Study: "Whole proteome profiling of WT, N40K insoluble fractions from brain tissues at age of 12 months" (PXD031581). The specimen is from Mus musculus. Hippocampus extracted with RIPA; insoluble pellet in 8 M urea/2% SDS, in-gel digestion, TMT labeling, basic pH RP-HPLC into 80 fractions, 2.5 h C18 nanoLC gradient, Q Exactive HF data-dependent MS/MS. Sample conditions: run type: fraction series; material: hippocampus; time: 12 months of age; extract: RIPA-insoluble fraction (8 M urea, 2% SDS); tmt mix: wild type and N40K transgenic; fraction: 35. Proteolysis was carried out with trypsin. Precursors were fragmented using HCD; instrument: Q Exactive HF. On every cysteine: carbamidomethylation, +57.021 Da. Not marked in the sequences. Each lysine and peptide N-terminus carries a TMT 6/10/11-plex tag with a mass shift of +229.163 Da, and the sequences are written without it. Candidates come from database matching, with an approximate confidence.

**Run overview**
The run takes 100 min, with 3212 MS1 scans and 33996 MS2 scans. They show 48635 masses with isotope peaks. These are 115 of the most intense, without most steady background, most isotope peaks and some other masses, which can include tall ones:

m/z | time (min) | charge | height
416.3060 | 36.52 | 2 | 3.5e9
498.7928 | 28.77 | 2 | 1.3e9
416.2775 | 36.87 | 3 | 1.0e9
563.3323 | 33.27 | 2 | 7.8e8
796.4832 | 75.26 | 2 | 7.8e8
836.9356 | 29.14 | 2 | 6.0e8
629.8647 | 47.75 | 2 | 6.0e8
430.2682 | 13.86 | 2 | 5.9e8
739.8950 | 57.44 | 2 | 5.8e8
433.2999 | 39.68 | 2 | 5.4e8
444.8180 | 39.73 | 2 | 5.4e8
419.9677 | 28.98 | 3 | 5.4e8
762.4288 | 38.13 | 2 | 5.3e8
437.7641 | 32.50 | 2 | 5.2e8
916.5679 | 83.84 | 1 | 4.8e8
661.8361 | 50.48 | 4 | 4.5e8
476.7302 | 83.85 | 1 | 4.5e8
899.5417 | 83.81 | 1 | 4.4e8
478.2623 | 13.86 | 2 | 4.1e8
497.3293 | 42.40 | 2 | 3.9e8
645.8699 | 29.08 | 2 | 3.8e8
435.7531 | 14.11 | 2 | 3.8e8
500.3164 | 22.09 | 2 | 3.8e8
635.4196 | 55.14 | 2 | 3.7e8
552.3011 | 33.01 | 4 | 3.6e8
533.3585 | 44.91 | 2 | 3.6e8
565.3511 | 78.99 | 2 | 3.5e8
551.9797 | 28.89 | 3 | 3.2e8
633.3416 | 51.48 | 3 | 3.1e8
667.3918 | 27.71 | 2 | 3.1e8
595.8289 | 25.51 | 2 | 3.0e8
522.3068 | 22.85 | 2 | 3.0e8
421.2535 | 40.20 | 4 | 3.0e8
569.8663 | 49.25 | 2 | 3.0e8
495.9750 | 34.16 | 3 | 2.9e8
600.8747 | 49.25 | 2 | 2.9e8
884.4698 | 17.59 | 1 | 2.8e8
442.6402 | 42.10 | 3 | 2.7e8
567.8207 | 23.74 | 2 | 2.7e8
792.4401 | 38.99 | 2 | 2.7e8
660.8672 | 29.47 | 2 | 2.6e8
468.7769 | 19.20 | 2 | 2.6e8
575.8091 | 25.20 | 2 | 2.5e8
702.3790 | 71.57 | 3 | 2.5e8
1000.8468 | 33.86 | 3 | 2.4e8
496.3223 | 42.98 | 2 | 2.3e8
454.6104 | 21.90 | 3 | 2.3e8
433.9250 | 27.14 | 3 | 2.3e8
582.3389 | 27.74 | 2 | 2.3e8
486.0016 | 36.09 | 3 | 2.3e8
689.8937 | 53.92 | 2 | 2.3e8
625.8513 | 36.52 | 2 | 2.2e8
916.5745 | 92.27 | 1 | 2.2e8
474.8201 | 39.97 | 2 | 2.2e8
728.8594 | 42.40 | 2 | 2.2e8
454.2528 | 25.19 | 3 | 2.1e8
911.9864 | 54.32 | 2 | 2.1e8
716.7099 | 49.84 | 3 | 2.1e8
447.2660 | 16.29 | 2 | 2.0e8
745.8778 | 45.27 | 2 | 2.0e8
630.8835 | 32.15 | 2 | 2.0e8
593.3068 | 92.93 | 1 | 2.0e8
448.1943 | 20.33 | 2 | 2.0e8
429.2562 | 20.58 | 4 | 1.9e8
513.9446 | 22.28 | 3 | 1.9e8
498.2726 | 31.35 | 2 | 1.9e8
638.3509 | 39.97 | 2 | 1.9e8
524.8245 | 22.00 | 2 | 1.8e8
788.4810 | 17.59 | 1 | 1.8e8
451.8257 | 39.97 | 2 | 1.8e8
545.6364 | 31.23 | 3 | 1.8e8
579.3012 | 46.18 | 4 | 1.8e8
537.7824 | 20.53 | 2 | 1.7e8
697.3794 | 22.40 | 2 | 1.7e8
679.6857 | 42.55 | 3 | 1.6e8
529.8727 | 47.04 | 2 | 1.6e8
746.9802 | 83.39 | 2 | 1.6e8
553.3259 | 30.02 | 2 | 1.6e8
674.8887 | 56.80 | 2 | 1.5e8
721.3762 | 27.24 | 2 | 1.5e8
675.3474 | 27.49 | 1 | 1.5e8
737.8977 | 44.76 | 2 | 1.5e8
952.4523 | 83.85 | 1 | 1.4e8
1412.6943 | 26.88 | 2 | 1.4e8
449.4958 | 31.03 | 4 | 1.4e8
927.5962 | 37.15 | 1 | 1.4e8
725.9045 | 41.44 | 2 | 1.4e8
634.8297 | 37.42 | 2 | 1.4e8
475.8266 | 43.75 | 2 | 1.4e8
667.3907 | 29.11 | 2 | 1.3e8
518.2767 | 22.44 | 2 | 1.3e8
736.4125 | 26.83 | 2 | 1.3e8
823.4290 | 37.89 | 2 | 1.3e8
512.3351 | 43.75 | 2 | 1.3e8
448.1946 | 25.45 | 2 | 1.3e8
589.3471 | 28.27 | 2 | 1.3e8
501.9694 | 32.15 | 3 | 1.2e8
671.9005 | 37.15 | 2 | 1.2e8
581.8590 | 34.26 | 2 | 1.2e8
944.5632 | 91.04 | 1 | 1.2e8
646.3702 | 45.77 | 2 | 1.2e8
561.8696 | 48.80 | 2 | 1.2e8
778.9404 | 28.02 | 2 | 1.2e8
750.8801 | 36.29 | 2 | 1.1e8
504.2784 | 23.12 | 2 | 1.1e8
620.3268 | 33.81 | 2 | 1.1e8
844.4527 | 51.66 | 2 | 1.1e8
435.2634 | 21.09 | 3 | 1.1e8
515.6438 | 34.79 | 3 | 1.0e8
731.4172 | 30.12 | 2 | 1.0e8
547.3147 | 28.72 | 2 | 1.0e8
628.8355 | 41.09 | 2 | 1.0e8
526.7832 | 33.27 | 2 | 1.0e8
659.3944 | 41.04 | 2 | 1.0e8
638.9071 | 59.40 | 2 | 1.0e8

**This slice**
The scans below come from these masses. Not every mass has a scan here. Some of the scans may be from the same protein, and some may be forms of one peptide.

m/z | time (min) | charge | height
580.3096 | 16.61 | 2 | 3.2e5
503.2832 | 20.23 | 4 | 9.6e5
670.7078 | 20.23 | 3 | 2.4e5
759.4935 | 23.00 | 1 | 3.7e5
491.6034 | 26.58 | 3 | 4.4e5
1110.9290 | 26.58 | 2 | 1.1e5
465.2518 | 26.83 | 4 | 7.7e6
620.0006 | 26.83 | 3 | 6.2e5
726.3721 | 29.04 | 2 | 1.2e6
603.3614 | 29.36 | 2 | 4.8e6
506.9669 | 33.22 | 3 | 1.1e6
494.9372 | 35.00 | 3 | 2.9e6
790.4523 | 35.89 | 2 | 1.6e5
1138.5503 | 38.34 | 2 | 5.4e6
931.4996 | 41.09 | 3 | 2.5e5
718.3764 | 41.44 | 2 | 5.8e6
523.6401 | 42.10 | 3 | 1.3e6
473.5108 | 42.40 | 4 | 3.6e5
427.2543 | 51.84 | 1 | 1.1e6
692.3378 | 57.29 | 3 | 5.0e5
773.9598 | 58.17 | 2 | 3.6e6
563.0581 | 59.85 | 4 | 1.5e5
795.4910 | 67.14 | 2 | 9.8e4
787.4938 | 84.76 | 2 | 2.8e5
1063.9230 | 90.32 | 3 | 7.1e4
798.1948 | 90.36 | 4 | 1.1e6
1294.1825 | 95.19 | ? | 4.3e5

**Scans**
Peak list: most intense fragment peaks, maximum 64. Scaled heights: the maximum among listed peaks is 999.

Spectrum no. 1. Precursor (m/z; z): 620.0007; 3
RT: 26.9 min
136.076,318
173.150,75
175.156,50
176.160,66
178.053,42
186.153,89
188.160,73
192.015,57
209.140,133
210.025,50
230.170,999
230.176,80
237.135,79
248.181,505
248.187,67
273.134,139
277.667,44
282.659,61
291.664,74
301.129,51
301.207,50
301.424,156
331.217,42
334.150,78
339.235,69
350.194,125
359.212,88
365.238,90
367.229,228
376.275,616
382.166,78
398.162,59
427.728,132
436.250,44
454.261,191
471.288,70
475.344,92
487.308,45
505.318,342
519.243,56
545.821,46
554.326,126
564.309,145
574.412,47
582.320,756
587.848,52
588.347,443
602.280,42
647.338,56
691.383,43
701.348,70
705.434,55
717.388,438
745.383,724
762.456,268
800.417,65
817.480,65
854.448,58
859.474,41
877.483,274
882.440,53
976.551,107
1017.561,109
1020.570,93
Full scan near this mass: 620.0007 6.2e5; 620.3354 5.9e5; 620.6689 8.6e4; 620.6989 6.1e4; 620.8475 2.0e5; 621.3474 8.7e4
Leading candidate: HSQYHVDGSLEK
Assignment confidence: 99%
Peaks accounted for: 230.170 = tag ion, 582.320 = b3, 745.383 = b4, 376.275 = y1, 717.388 = a4, 505.318 = y2, 136.076 = immonium Y, 877.483 = y6, 762.456 = y5, 367.229 = b1, 454.261 = b2, 564.309 = b3-H2O, 273.134 = int. YH-CO, 209.140 = int. HV-CO, 554.326 = a3, 976.551 = y7, 237.135 = int. HV, 291.664 = b3++, 339.235 = a1, 282.659 = b3-H2O++, 854.448 = a5, 705.434 = y4, 882.440 = b5, 301.129 = int. YH, 487.308 = y2-H2O, 436.250 = b2-H2O, 859.474 = y6-H2O

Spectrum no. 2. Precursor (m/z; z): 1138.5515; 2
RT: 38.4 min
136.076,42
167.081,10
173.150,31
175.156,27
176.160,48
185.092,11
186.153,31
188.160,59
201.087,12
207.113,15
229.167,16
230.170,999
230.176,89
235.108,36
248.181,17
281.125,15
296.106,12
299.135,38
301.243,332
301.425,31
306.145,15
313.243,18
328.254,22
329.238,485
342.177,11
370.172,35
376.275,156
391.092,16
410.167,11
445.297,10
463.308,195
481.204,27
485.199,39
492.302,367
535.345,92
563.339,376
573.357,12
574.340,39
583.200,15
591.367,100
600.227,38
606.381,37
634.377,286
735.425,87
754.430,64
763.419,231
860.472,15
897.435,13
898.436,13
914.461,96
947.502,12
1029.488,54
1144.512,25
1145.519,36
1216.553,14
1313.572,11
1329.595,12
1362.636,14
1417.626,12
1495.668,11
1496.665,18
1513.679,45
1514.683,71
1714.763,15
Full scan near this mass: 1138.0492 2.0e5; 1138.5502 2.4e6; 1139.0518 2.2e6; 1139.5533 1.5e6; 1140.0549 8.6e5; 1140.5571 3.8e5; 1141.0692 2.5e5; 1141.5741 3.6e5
Leading candidate: VYAAEPSNADDCYQSK
Assignment confidence: 99%
Peaks accounted for: 230.170 = tag ion, 329.238 = b1, 563.339 = b3, 492.302 = b2, 301.243 = a1, 634.377 = b4, 763.419 = b5, 463.308 = y2, 376.275 = y1, 591.367 = y3, 914.461 = y5, 535.345 = a3, 735.425 = a5, 1514.683 = y11 13C, 754.430 = y4, 1029.488 = y6, 1513.679 = y11, 136.076 = immonium Y, 574.340 = y3-NH3, 485.199 = int. PSNAD, 299.135 = int. PSN, 600.227 = int. PSNADD, 606.381 = a4, 235.108 = int. YA, 370.172 = int. PSNA, 1144.512 = y7, 1496.665 = y11-NH3, 391.092 = int. DDC, 281.125 = int. PSN-H2O, 306.145 = int. YAA, 207.113 = int. YA-CO, 860.472 = b6, 1362.636 = b11, 898.436 = y5-NH3 13C, 897.435 = y5-NH3, 947.502 = b7, 573.357 = y3-H2O, 1329.595 = y9, 201.087 = int. AE, 185.092 = int. PS, 1495.668 = y11-H2O, 445.297 = y2-H2O, 167.081 = int. PS-H2O

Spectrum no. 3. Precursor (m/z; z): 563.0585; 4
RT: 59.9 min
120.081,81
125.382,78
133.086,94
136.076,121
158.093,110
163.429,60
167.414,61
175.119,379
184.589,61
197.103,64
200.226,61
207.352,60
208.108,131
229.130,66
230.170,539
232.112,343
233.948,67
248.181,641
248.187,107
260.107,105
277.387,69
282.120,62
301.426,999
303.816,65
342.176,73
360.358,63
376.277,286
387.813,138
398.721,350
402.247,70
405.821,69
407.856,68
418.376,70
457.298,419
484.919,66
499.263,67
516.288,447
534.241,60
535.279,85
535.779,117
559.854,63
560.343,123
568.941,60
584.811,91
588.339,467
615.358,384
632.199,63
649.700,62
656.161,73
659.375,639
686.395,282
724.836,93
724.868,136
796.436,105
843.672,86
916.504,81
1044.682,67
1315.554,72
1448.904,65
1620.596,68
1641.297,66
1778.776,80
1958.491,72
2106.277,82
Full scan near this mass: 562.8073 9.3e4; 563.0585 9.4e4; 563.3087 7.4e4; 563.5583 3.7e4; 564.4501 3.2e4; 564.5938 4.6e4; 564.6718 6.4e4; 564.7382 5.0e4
Leading candidate: unidentified

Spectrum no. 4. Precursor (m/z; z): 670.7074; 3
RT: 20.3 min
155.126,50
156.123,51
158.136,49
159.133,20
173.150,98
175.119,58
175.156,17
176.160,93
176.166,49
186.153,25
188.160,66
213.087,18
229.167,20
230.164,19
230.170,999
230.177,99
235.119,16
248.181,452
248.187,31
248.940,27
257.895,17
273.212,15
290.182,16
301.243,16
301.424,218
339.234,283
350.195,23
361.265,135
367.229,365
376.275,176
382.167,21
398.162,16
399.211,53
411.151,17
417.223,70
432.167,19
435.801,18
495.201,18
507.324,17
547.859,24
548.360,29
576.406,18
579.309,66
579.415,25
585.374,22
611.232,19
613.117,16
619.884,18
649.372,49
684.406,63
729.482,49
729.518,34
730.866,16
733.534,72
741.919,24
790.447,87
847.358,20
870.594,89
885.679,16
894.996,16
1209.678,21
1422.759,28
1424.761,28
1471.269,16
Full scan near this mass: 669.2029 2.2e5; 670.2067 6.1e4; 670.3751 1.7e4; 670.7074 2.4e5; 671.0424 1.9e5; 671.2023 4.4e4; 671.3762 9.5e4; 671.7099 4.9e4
Leading candidate: HPDM[+15.9949]DEAVHKK
Assignment confidence: 99%
Peaks accounted for: 230.170 = tag ion, 367.229 = b1, 339.234 = a1, 376.275 = y1, 870.594 = y3, 733.534 = y2, 579.309 = b3, 649.372 = precursor-CH4SO+++, 585.374 = y6++, 435.801 = y3++

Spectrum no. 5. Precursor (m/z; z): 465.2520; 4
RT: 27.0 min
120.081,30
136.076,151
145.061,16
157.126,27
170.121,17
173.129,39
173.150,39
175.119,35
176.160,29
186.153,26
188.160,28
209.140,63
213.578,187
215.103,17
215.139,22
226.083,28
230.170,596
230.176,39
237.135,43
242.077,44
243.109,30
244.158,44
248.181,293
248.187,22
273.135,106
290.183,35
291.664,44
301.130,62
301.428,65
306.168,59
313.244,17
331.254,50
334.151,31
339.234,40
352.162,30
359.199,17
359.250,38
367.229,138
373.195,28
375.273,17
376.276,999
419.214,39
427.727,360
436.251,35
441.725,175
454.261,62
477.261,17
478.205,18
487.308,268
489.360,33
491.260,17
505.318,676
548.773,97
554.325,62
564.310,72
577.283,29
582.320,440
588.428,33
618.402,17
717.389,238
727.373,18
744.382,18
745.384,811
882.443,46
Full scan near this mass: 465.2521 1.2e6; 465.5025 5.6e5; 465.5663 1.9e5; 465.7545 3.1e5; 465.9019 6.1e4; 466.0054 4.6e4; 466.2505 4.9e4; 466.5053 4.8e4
The same neutral mass as scan 1, at another charge and at about the same time. Recurring here: scan 1's b1, b2, b3, b3++, b4, b5, y1 and y2.
Leading candidate: HSQYHVDGSLEK
Assignment confidence: 99%
Peaks accounted for: 376.276 = y1, 745.384 = b4, 505.318 = y2, 230.170 = tag ion, 582.320 = b3, 487.308 = y2-H2O, 717.389 = a4, 441.725 = b5++, 136.076 = immonium Y, 367.229 = b1, 273.135 = int. YH-CO, 548.773 = b7++, 564.310 = b3-H2O, 209.140 = int. HV-CO, 554.325 = a3, 454.261 = b2, 301.130 = int. YH, 882.443 = b5, 291.664 = b3++, 244.158 = y2-H2O++, 237.135 = int. HV, 339.234 = a1, 359.250 = y1-NH3, 436.251 = b2-H2O, 352.162 = int. HVD, 577.283 = b8++, 373.195 = b4++, 727.373 = b4-H2O, 215.103 = int. VD, 618.402 = y3, 491.260 = b6++, 145.061 = int. GS

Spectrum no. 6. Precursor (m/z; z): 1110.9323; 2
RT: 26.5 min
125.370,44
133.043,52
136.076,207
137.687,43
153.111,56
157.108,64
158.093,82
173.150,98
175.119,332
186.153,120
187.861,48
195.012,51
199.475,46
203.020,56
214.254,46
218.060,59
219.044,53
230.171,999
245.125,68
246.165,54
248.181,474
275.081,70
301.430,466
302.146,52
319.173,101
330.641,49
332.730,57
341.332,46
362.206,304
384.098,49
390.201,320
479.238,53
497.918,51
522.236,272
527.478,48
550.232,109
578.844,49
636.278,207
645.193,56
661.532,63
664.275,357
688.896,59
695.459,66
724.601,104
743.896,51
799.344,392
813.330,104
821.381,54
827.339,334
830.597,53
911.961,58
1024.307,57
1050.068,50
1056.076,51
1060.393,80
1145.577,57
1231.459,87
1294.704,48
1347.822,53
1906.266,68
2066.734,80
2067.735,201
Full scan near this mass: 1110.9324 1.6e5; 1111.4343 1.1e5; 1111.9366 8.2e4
Leading candidate: CCNYYGNSCGGCGYGSR
Assignment confidence: 99%
Peaks accounted for: 230.171 = tag ion, 799.344 = a4, 664.275 = b3, 827.339 = b4, 175.119 = y1, 390.201 = b1, 362.206 = a1, 522.236 = a2, 136.076 = immonium Y, 636.278 = a3, 550.232 = b2, 813.330 = y8, 319.173 = y3, 1231.459 = y12, 158.093 = y1-NH3, 1060.393 = y10, 275.081 = int. CGG, 245.125 = y2-NH3, 157.108 = y1-H2O, 302.146 = y3-NH3, 133.043 = immonium C(cam)

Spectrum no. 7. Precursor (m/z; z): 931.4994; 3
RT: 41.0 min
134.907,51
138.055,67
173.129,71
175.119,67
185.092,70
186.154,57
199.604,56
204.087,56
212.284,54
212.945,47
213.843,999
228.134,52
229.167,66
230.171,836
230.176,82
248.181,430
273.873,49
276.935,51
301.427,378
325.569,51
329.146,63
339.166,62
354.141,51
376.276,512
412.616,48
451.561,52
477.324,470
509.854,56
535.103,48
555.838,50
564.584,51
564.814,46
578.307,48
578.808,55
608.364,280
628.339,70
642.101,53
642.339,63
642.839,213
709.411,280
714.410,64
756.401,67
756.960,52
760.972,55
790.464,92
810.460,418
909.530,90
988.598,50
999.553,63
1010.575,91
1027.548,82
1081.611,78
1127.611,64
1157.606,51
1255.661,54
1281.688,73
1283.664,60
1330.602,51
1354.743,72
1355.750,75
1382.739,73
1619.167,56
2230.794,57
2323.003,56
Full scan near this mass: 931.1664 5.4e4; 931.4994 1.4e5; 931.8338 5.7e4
Leading candidate: ARQEAQNQQVQAEATVTTMTK as its M+1 isotope
Assignment confidence: 95%
Peaks accounted for: 230.171 = tag ion, 376.276 = y1, 477.324 = y2, 810.460 = y5, 608.364 = y3, 709.411 = y4, 642.839 = b9++ 13C, 1010.575 = y7, 909.530 = y6, 1027.548 = b7, 1081.611 = y8, 1355.750 = a10 13C, 1382.739 = b10, 1281.688 = y10, 1354.743 = a10, 714.410 = b4, 999.553 = a7, 329.146 = int. QEA, 642.339 = b9++, 1283.664 = b9, 578.808 = b8++ 13C, 578.307 = b8++

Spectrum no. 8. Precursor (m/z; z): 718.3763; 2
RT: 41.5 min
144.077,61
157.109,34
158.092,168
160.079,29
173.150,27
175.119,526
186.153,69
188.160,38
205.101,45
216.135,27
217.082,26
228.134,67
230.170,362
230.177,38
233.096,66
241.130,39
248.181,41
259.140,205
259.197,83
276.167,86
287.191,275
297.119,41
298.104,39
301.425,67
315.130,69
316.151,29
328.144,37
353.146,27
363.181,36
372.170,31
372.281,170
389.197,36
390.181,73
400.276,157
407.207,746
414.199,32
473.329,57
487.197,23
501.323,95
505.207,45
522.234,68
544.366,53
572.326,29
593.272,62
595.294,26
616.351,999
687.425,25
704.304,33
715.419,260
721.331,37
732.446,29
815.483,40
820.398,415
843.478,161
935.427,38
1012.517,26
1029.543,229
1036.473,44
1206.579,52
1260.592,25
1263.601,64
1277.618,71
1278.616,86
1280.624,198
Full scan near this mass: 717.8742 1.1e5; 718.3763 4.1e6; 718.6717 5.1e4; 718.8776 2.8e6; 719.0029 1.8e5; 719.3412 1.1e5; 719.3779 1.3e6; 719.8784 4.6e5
Leading candidate: GLTDVQADMTR
Assignment confidence: 99%
Peaks accounted for: 616.351 = b4, 407.207 = y3, 175.119 = y1, 820.398 = y7, 230.170 = tag ion, 287.191 = b1, 715.419 = b5, 1029.543 = b8, 259.140 = y2-NH3, 372.281 = a2, 158.092 = y1-NH3, 843.478 = b6, 400.276 = b2, 501.323 = b3, 276.167 = y2, 259.197 = a1, 390.181 = y3-NH3, 315.130 = int. QAD, 522.234 = y4, 228.134 = int. VQ, 233.096 = int. MT, 593.272 = y5, 473.329 = a3, 505.207 = y4-NH3, 205.101 = int. MT-CO, 1036.473 = y9, 815.483 = a6, 935.427 = y8, 721.331 = y6, 389.197 = y3-H2O, 157.109 = y1-H2O, 704.304 = y6-NH3, 414.199 = int. DVQA, 316.151 = int. TDV, 1012.517 = b8-NH3, 217.082 = int. TD, 687.425 = a5

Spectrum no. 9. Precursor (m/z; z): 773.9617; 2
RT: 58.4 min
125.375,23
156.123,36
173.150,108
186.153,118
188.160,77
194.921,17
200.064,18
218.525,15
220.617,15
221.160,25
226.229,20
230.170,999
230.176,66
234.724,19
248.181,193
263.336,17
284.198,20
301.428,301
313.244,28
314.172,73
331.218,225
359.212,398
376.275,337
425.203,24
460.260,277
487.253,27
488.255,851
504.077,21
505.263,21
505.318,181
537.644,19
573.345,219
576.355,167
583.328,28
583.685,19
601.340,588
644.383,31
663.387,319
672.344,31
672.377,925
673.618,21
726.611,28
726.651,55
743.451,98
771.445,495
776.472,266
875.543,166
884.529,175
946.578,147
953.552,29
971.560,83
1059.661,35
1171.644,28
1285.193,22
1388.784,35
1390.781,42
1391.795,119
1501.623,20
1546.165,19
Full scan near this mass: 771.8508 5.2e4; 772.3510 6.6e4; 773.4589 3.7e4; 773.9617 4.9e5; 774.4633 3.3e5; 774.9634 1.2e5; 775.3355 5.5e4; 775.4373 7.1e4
Leading candidate: EEIAVLSAEK
Assignment confidence: 99%
Peaks accounted for: 230.170 = tag ion, 672.377 = b4, 488.255 = b2, 601.340 = b3, 771.445 = b5, 359.212 = b1, 376.275 = y1, 663.387 = y4, 460.260 = a2, 776.472 = y5, 331.218 = a1, 573.345 = a3, 505.318 = y2, 884.529 = b6, 576.355 = y3, 875.543 = y6, 946.578 = y7, 743.451 = a5, 971.560 = b7, 314.172 = int. EIA, 1059.661 = y8, 644.383 = a4, 953.552 = b7-H2O, 1171.644 = b9, 583.328 = b3-H2O, 284.198 = int. IAV

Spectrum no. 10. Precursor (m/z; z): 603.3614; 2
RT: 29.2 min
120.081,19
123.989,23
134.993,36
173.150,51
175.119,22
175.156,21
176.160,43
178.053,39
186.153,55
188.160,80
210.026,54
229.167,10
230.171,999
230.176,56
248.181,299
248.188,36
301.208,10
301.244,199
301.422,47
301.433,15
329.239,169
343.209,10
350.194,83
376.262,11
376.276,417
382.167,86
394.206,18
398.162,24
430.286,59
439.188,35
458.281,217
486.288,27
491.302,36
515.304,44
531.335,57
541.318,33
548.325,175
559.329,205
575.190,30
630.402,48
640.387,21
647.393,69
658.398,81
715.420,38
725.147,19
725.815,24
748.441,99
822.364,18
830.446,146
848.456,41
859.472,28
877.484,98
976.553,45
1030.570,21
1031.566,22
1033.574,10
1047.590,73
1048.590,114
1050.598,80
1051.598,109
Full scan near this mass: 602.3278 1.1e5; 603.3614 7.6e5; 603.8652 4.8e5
Leading candidate: VETVGDK
Assignment confidence: 99%
Peaks accounted for: 230.171 = tag ion, 376.276 = y1, 458.281 = b2, 559.329 = b3, 301.244 = a1, 548.325 = y3, 329.239 = b1, 830.446 = b6, 748.441 = y5, 877.484 = y6, 658.398 = b4, 647.393 = y4, 430.286 = a2, 531.335 = a3, 630.402 = a4, 715.420 = b5, 491.302 = y2, 541.318 = b3-H2O, 859.472 = y6-H2O, 640.387 = b4-H2O

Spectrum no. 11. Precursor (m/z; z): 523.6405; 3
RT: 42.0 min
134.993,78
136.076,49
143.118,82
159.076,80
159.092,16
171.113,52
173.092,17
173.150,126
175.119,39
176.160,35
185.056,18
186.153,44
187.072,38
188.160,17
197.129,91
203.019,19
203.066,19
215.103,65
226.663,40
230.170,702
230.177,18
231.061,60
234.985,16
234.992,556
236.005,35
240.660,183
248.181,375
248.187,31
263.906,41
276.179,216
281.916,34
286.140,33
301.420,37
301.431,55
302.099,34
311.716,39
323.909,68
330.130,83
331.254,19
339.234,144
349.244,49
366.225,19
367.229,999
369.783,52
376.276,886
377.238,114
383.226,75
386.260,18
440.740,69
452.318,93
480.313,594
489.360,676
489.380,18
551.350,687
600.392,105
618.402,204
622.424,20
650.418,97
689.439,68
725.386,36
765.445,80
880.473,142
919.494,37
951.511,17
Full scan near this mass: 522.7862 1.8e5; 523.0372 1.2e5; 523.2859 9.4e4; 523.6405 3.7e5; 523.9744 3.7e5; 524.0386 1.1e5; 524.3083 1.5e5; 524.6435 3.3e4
Leading candidate: HLAVDDAELK
Assignment confidence: 99%
Peaks accounted for: 367.229 = b1, 376.276 = y1, 230.170 = tag ion, 551.350 = b3, 489.360 = y2, 480.313 = b2, 276.179 = b3++, 618.402 = y3, 240.660 = b2++, 339.234 = a1, 880.473 = b6, 600.392 = y3-H2O, 650.418 = b4, 452.318 = a2, 330.130 = int. VDD, 143.118 = int. AV-CO, 765.445 = b5, 159.076 = int. DA-CO, 383.226 = b5++, 440.740 = b6++, 689.439 = y4, 215.103 = int. VD, 231.061 = int. DD, 171.113 = int. AV, 187.072 = int. DA, 919.494 = y6, 302.099 = int. DDA, 286.140 = int. AVD, 622.424 = a4, 203.066 = int. DD-CO, 951.511 = b7

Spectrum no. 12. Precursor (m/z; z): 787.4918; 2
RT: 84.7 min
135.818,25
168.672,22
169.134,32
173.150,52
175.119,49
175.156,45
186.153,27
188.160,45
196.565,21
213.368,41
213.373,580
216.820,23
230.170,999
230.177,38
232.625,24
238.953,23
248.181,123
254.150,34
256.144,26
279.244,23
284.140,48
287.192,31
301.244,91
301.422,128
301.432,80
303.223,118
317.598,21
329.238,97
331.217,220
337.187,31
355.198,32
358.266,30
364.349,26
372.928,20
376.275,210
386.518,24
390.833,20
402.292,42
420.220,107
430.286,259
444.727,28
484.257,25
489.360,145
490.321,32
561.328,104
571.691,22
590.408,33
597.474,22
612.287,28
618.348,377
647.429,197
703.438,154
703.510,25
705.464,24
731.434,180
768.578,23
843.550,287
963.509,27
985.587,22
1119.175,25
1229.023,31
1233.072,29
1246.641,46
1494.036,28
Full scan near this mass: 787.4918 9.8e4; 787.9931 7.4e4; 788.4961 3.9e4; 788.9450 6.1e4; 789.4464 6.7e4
Leading candidate: TVMGLPVGTLK
Assignment confidence: 99%
Peaks accounted for: 230.170 = tag ion, 618.348 = b4, 843.550 = y6, 430.286 = b2, 331.217 = b1, 376.275 = y1, 647.429 = y4, 731.434 = b5, 703.438 = a5, 489.360 = y2, 303.223 = a1, 561.328 = b3, 402.292 = a2, 254.150 = int. PVG, 590.408 = y3, 355.198 = int. PVGT, 358.266 = y1-H2O

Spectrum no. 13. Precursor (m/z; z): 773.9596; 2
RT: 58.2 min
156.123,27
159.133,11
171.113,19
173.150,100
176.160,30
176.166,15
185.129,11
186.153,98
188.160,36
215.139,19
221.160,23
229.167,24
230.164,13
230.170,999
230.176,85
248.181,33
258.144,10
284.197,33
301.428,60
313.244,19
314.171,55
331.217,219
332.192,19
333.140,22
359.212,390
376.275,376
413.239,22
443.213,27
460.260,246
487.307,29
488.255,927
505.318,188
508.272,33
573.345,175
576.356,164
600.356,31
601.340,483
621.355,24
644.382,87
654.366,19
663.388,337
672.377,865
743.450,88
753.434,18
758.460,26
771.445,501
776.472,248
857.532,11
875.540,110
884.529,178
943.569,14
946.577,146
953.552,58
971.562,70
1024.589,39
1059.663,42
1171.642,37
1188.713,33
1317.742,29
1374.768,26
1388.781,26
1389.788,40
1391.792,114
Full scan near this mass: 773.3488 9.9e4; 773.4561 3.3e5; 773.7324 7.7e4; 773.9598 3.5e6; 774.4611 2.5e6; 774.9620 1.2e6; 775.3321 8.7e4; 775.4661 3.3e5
The same precursor as scan 9 and at about the same time. The peaks in common include scan 9's y1, y2, y3, y4, y5, y6, y7 and y8.
Leading candidate: EEIAVLSAEK
Assignment confidence: 99%
Peaks accounted for: 230.170 = tag ion, 488.255 = b2, 672.377 = b4, 771.445 = b5, 601.340 = b3, 359.212 = b1, 376.275 = y1, 663.388 = y4, 776.472 = y5, 460.260 = a2, 331.217 = a1, 505.318 = y2, 884.529 = b6, 573.345 = a3, 576.356 = y3, 946.577 = y7, 875.540 = y6, 743.450 = a5, 644.382 = a4, 971.562 = b7, 953.552 = b7-H2O, 314.171 = int. EIA, 1059.663 = y8, 1024.589 = b8-H2O, 1171.642 = b9, 1188.713 = y9, 284.197 = int. IAV, 487.307 = y2-H2O, 758.460 = y5-H2O, 413.239 = int. EIAV, 171.113 = int. AV, 654.366 = b4-H2O, 753.434 = b5-H2O, 943.569 = a7, 857.532 = y6-H2O, 185.129 = int. IA

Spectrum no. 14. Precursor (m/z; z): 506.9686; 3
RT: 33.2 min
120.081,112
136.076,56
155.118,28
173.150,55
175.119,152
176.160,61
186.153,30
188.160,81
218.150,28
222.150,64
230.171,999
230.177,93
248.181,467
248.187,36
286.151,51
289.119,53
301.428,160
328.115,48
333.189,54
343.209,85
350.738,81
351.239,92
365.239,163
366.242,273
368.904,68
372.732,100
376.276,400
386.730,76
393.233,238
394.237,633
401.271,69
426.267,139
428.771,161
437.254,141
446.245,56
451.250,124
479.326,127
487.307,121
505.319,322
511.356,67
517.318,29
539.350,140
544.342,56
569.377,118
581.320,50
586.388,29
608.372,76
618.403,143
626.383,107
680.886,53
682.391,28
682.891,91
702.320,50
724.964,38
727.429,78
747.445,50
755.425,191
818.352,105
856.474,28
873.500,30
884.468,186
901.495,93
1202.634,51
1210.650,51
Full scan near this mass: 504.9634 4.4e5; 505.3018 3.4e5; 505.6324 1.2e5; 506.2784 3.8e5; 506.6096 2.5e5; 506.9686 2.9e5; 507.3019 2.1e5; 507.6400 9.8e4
Leading candidate: GRLSEEIEK
Assignment confidence: 90%
Peaks accounted for: 230.171 = tag ion, 376.276 = y1, 505.319 = y2, 755.425 = b5-NH3, 884.468 = b6-NH3, 618.403 = y3, 539.350 = b3-NH3, 426.267 = b2-NH3, 451.250 = b6++, 487.307 = y2-H2O, 626.383 = b4-NH3, 901.495 = b6, 386.730 = b5++, 222.150 = b2++, 747.445 = y4, 873.500 = a6

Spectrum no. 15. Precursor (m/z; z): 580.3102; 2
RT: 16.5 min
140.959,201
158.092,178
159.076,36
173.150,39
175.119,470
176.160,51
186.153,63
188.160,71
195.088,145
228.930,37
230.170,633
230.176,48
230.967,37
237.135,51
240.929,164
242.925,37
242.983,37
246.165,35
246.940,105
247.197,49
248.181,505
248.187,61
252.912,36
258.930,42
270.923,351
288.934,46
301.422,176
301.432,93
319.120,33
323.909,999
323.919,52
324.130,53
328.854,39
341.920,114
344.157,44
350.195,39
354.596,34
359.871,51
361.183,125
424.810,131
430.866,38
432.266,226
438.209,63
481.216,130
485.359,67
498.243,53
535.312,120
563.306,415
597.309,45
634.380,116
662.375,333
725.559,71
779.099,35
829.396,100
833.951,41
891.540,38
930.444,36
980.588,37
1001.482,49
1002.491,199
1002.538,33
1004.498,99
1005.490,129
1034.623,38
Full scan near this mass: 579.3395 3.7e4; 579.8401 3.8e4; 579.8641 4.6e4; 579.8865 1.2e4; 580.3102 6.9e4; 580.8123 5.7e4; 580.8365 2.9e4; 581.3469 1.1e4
Leading candidate: TTMVHGER
Assignment confidence: 99%
Peaks accounted for: 230.170 = tag ion, 175.119 = y1, 563.306 = b3, 662.375 = b4, 432.266 = b2, 158.092 = y1-NH3, 481.216 = y4-NH3, 361.183 = y3, 535.312 = a3, 634.380 = a4, 829.396 = y7, 498.243 = y4, 324.130 = int. HGE, 597.309 = y5, 344.157 = y3-NH3

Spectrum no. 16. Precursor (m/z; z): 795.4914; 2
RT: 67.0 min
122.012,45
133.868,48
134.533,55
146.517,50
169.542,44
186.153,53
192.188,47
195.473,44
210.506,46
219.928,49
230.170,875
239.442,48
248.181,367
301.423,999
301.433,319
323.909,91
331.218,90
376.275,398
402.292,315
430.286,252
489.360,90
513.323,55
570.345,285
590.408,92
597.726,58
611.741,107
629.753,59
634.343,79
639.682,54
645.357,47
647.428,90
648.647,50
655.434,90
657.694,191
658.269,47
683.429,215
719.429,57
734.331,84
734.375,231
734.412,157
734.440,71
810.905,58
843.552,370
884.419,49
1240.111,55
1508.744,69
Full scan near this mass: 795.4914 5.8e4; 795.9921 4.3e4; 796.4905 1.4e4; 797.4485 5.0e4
Relative to scan 12, the neutral mass is about 16.00 Da heavier. Recurring here: that scan's b1, b2, y1, y2, y3, y4 and y6. Shifted by that mass: scan 12's b4 to 634.343.
Leading candidate: TVM[+15.9949]GLPVGTLK
Assignment confidence: 99%
Peaks accounted for: 230.170 = tag ion, 376.275 = y1, 843.552 = y6, 402.292 = a2, 570.345 = b4-CH4SO, 430.286 = b2, 683.429 = b5-CH4SO, 590.408 = y3, 331.218 = b1, 647.428 = y4, 489.360 = y2, 634.343 = b4, 513.323 = b3-CH4SO

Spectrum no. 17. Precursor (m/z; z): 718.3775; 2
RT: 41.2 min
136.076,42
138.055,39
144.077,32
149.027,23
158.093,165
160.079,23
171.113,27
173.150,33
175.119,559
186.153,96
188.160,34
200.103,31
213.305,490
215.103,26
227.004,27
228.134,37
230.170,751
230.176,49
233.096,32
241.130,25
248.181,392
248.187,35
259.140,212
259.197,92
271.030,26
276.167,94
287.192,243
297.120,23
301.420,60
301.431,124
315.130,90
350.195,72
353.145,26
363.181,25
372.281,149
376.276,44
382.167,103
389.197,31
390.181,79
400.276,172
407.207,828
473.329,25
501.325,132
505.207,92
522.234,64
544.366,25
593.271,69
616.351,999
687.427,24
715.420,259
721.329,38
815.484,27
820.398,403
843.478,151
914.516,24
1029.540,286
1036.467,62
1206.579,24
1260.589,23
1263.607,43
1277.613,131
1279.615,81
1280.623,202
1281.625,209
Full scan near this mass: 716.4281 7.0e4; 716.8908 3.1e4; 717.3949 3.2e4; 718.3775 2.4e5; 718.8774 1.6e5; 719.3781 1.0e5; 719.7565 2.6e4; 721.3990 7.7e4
The same precursor as scan 8 and at about the same time. Recurring here: that scan's y1, y2, y3, y4, y5, y6, y7 and y9.
Leading candidate: GLTDVQADMTR
Assignment confidence: 99%
Peaks accounted for: 616.351 = b4, 407.207 = y3, 230.170 = tag ion, 175.119 = y1, 820.398 = y7, 1029.540 = b8, 715.420 = b5, 287.192 = b1, 259.140 = y2-NH3, 400.276 = b2, 158.093 = y1-NH3, 843.478 = b6, 372.281 = a2, 501.325 = b3, 276.167 = y2, 259.197 = a1, 505.207 = y4-NH3, 315.130 = int. QAD, 390.181 = y3-NH3, 593.271 = y5, 522.234 = y4, 1036.467 = y9, 721.329 = y6, 228.134 = int. VQ, 233.096 = int. MT, 200.103 = int. QA, 389.197 = y3-H2O, 815.484 = a6, 215.103 = int. DV, 473.329 = a3, 914.516 = b7, 687.427 = a5

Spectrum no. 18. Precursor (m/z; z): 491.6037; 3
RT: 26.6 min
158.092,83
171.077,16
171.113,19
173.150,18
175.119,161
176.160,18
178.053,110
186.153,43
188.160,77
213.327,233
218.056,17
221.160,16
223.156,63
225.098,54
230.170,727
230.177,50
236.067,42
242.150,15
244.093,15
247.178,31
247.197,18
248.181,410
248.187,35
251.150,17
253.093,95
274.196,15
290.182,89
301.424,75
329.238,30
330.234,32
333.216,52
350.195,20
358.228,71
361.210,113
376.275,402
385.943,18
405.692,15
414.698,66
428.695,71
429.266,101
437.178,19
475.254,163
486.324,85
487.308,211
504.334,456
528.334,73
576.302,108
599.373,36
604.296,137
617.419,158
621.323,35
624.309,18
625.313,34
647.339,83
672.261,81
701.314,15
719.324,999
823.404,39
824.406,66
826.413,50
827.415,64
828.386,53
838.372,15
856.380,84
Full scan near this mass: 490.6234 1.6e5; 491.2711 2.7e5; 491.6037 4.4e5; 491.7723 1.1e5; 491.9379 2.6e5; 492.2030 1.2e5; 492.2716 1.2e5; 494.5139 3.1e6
Leading candidate: MNEDHIQK
Assignment confidence: 99%
Peaks accounted for: 719.324 = b4, 230.170 = tag ion, 504.334 = y2, 376.275 = y1, 487.308 = y2-NH3, 475.254 = b2, 617.419 = y3, 604.296 = b3, 361.210 = b1, 576.302 = a3, 253.093 = int. DH, 486.324 = y2-H2O, 856.380 = b5, 428.695 = b5++, 223.156 = int. HI-CO, 225.098 = int. DH-CO, 828.386 = a5, 333.216 = a1, 251.150 = int. HI, 838.372 = b5-H2O, 701.314 = b4-H2O, 242.150 = int. IQ, 244.093 = int. NE

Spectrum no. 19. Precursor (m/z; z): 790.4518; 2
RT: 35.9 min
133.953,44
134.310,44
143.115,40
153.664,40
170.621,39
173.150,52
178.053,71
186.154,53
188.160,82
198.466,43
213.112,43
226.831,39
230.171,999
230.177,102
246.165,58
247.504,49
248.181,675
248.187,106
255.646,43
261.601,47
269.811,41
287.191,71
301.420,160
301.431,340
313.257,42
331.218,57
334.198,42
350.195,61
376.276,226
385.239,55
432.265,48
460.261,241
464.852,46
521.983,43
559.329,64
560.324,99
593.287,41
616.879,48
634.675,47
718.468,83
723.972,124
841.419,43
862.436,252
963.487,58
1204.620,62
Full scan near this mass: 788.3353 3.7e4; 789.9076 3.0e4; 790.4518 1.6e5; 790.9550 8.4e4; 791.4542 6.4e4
Leading candidate: TEVTSDTLQK
Assignment confidence: 99%
Peaks accounted for: 230.171 = tag ion, 862.436 = b6, 460.261 = b2, 376.276 = y1, 718.468 = y4, 559.329 = b3, 1204.620 = b9, 963.487 = b7, 331.218 = b1, 432.265 = a2

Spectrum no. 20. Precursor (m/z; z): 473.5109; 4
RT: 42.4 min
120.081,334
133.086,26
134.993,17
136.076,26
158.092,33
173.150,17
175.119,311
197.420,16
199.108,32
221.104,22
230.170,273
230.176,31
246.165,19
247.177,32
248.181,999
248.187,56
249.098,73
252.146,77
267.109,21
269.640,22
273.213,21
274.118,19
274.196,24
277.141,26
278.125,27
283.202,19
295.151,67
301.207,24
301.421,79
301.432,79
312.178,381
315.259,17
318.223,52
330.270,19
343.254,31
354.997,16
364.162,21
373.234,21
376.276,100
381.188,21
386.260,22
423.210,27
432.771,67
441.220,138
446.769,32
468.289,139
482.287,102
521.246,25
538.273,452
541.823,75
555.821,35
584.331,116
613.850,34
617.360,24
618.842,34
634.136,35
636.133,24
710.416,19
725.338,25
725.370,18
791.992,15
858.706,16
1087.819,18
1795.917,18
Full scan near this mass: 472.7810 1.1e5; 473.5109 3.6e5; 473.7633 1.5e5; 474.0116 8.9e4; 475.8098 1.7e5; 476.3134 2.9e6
Leading candidate: unidentified

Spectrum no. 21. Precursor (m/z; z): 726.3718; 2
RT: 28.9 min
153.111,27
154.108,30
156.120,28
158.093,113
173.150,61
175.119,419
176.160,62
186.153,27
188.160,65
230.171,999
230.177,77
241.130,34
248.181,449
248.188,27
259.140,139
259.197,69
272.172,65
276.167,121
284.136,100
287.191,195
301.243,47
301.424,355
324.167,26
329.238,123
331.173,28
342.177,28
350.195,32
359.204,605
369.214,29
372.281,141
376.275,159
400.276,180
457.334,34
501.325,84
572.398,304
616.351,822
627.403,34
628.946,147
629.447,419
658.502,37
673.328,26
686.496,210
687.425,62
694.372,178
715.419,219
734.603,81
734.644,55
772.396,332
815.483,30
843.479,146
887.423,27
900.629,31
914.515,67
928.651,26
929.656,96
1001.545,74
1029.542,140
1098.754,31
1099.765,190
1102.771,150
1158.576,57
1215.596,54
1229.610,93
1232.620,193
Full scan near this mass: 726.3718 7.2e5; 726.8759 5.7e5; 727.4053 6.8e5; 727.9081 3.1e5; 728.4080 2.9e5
Against scan 17, this peptide measures about 15.99 Da heavier. The peaks in common include that scan's b3, b4, b5, b6, b7, b8, y1 and y2.
Leading candidate: GLTDVQADM[+15.9949]TR
Assignment confidence: 99%
Peaks accounted for: 230.171 = tag ion, 616.351 = b4, 359.204 = y3-CH4SO, 175.119 = y1, 772.396 = y7-CH4SO, 715.419 = b5, 287.191 = b1, 400.276 = b2, 694.372 = precursor-CH4SO++, 843.479 = b6, 372.281 = a2, 1029.542 = b8, 259.140 = y2-NH3, 276.167 = y2, 158.093 = y1-NH3, 501.325 = b3, 1001.545 = a8, 259.197 = a1, 914.515 = b7, 687.425 = a5, 1158.576 = b9-H2O, 815.483 = a6, 887.423 = y8-CH4SO, 673.328 = y6-CH4SO

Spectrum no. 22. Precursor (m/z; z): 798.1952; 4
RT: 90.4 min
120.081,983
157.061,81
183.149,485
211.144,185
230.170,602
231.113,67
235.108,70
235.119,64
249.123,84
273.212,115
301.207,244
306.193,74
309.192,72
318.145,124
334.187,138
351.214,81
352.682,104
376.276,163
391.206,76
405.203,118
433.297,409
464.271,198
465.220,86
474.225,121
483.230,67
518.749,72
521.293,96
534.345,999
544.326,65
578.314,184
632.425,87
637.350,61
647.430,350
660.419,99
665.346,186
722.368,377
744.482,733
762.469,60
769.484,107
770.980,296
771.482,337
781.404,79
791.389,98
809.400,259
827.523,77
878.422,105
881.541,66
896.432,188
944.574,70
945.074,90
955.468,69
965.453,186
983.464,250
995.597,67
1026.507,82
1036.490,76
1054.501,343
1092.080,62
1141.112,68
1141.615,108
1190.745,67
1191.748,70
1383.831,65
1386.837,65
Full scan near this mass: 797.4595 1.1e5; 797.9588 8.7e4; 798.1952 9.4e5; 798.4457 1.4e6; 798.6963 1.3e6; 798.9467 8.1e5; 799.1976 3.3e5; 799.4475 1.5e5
Leading candidate: AYGGSGSSSAFTSFLPPRPLVHPLTGK
Assignment confidence: 99%
Peaks accounted for: 534.345 = y3, 120.081 = immonium F, 744.482 = y5, 230.170 = tag ion, 183.149 = int. LP-CO, 433.297 = y2, 722.368 = b6, 647.430 = y4, 1054.501 = b10, 771.482 = y12++ 13C, 770.980 = y12++, 809.400 = b7, 983.464 = b9, 301.207 = b1, 464.271 = b2, 896.432 = b8, 965.453 = b9-H2O, 665.346 = b5, 211.144 = int. LP, 578.314 = b4, 376.276 = y1, 334.187 = int. VHP, 273.212 = a1, 878.422 = b8-H2O, 660.419 = int. PPRPLV, 791.389 = b7-H2O, 521.293 = b3, 945.074 = y15++ 13C, 249.123 = int. FT, 1026.507 = a10, 351.214 = int. PPR, 781.404 = a7, 827.523 = y13++, 1036.490 = b10-H2O, 1191.748 = y9 13C, 235.108 = int. SF, 944.574 = y15++, 955.468 = a9, 1190.745 = y9, 231.113 = int. FT-H2O, 881.541 = y6, 544.326 = int. PLVHP, 235.119 = int. HP, 637.350 = a5, 762.469 = y12-NH3++

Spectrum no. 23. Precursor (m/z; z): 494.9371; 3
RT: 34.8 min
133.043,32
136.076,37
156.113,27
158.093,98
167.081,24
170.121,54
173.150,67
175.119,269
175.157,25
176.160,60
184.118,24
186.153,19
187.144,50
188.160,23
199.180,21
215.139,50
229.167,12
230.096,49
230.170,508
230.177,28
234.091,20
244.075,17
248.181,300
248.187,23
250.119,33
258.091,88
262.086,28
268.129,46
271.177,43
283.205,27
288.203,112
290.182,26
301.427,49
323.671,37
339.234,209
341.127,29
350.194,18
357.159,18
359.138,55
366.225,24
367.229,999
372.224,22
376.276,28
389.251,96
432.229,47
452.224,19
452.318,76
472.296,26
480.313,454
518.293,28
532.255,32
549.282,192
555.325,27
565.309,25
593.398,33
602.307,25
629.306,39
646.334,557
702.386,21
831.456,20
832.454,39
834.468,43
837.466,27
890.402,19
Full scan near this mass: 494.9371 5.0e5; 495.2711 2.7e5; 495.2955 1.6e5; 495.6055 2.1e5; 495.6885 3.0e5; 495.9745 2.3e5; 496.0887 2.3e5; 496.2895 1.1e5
Leading candidate: HIIEDPCTLR
Assignment confidence: 99%
Peaks accounted for: 367.229 = b1, 646.334 = y5, 230.170 = tag ion, 480.313 = b2, 175.119 = y1, 339.234 = a1, 549.282 = y4, 288.203 = y2, 158.093 = y1-NH3, 389.251 = y3, 258.091 = int. PC, 452.318 = a2, 359.138 = int. PCT, 215.139 = int. TL, 187.144 = int. TL-CO, 230.096 = int. PC-CO, 271.177 = y2-NH3, 629.306 = y5-NH3, 323.671 = y5++, 593.398 = b3, 133.043 = immonium C(cam), 532.255 = y4-NH3, 341.127 = int. PCT-H2O, 262.086 = int. CT, 837.466 = b5, 184.118 = b1++, 372.224 = y3-NH3, 234.091 = int. CT-CO, 890.402 = y7, 244.075 = int. CT-H2O

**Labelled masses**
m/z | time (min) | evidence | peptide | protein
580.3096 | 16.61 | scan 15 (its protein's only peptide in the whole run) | TTMVHGER | Ank2 (or a close relative) (rests on one peptide)
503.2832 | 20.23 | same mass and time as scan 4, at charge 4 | HPDM[+15.9949]DEAVHKK | Shank1
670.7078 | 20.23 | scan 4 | HPDM[+15.9949]DEAVHKK | Shank1
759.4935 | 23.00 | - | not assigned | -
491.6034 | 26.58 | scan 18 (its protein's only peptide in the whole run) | MNEDHIQK | Riok3 (rests on one peptide)
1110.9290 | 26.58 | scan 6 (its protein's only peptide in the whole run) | CCNYYGNSCGGCGYGSR | Krtap21-1 (or a close relative), a contaminant (rests on one peptide)
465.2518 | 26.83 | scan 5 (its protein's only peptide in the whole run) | HSQYHVDGSLEK | Pgam5 (rests on one peptide)
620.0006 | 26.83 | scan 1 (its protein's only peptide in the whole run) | HSQYHVDGSLEK | Pgam5 (rests on one peptide)
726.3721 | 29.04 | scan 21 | GLTDVQADM[+15.9949]TR | Crocc2
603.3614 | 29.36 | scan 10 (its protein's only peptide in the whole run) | VETVGDK | Gucy1b1 (rests on one peptide)
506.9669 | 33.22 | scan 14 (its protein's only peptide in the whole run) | GRLSEEIEK | Ppfia4 (rests on one peptide)
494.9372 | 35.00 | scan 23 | HIIEDPCTLR | Huwe1
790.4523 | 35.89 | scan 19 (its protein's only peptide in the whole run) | TEVTSDTLQK | Itgb4 (rests on one peptide)
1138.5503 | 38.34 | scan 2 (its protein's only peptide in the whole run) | VYAAEPSNADDCYQSK | Srr (rests on one peptide)
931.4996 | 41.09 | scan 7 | ARQEAQNQQVQAEATVTTMTK as its M+1 isotope | Crocc2
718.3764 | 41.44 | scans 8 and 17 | GLTDVQADMTR | Crocc2
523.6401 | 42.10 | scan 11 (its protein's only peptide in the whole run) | HLAVDDAELK | Znf638 (rests on one peptide)
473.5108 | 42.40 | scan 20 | not assigned | -
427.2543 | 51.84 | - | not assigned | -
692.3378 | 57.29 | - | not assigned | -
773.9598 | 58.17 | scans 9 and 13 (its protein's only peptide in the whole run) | EEIAVLSAEK | Spata18 (rests on one peptide)
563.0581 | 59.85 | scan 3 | not assigned | -
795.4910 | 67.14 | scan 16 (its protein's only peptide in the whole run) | TVM[+15.9949]GLPVGTLK | Entpd2 (rests on one peptide)
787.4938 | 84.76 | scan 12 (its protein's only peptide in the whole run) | TVMGLPVGTLK | Entpd2 (rests on one peptide)
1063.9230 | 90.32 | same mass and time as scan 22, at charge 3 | AYGGSGSSSAFTSFLPPRPLVHPLTGK | Shank1
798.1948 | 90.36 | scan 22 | AYGGSGSSSAFTSFLPPRPLVHPLTGK | Shank1
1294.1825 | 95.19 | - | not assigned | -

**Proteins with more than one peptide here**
- Scans 4 and 22: 2 peptides of SH3 and multiple ankyrin repeat domains protein 1 (Shank1, D3YZU1). These scans cover residues 759-769 and 1323-1349 of its 2167 residues.
- Scans 7, 8, 17 and 21: 2 peptides of Ciliary rootlet coiled-coil protein 2 (Crocc2, F6XLV1). These scans cover residues 245-255 and 992-1012 of its 1638 residues.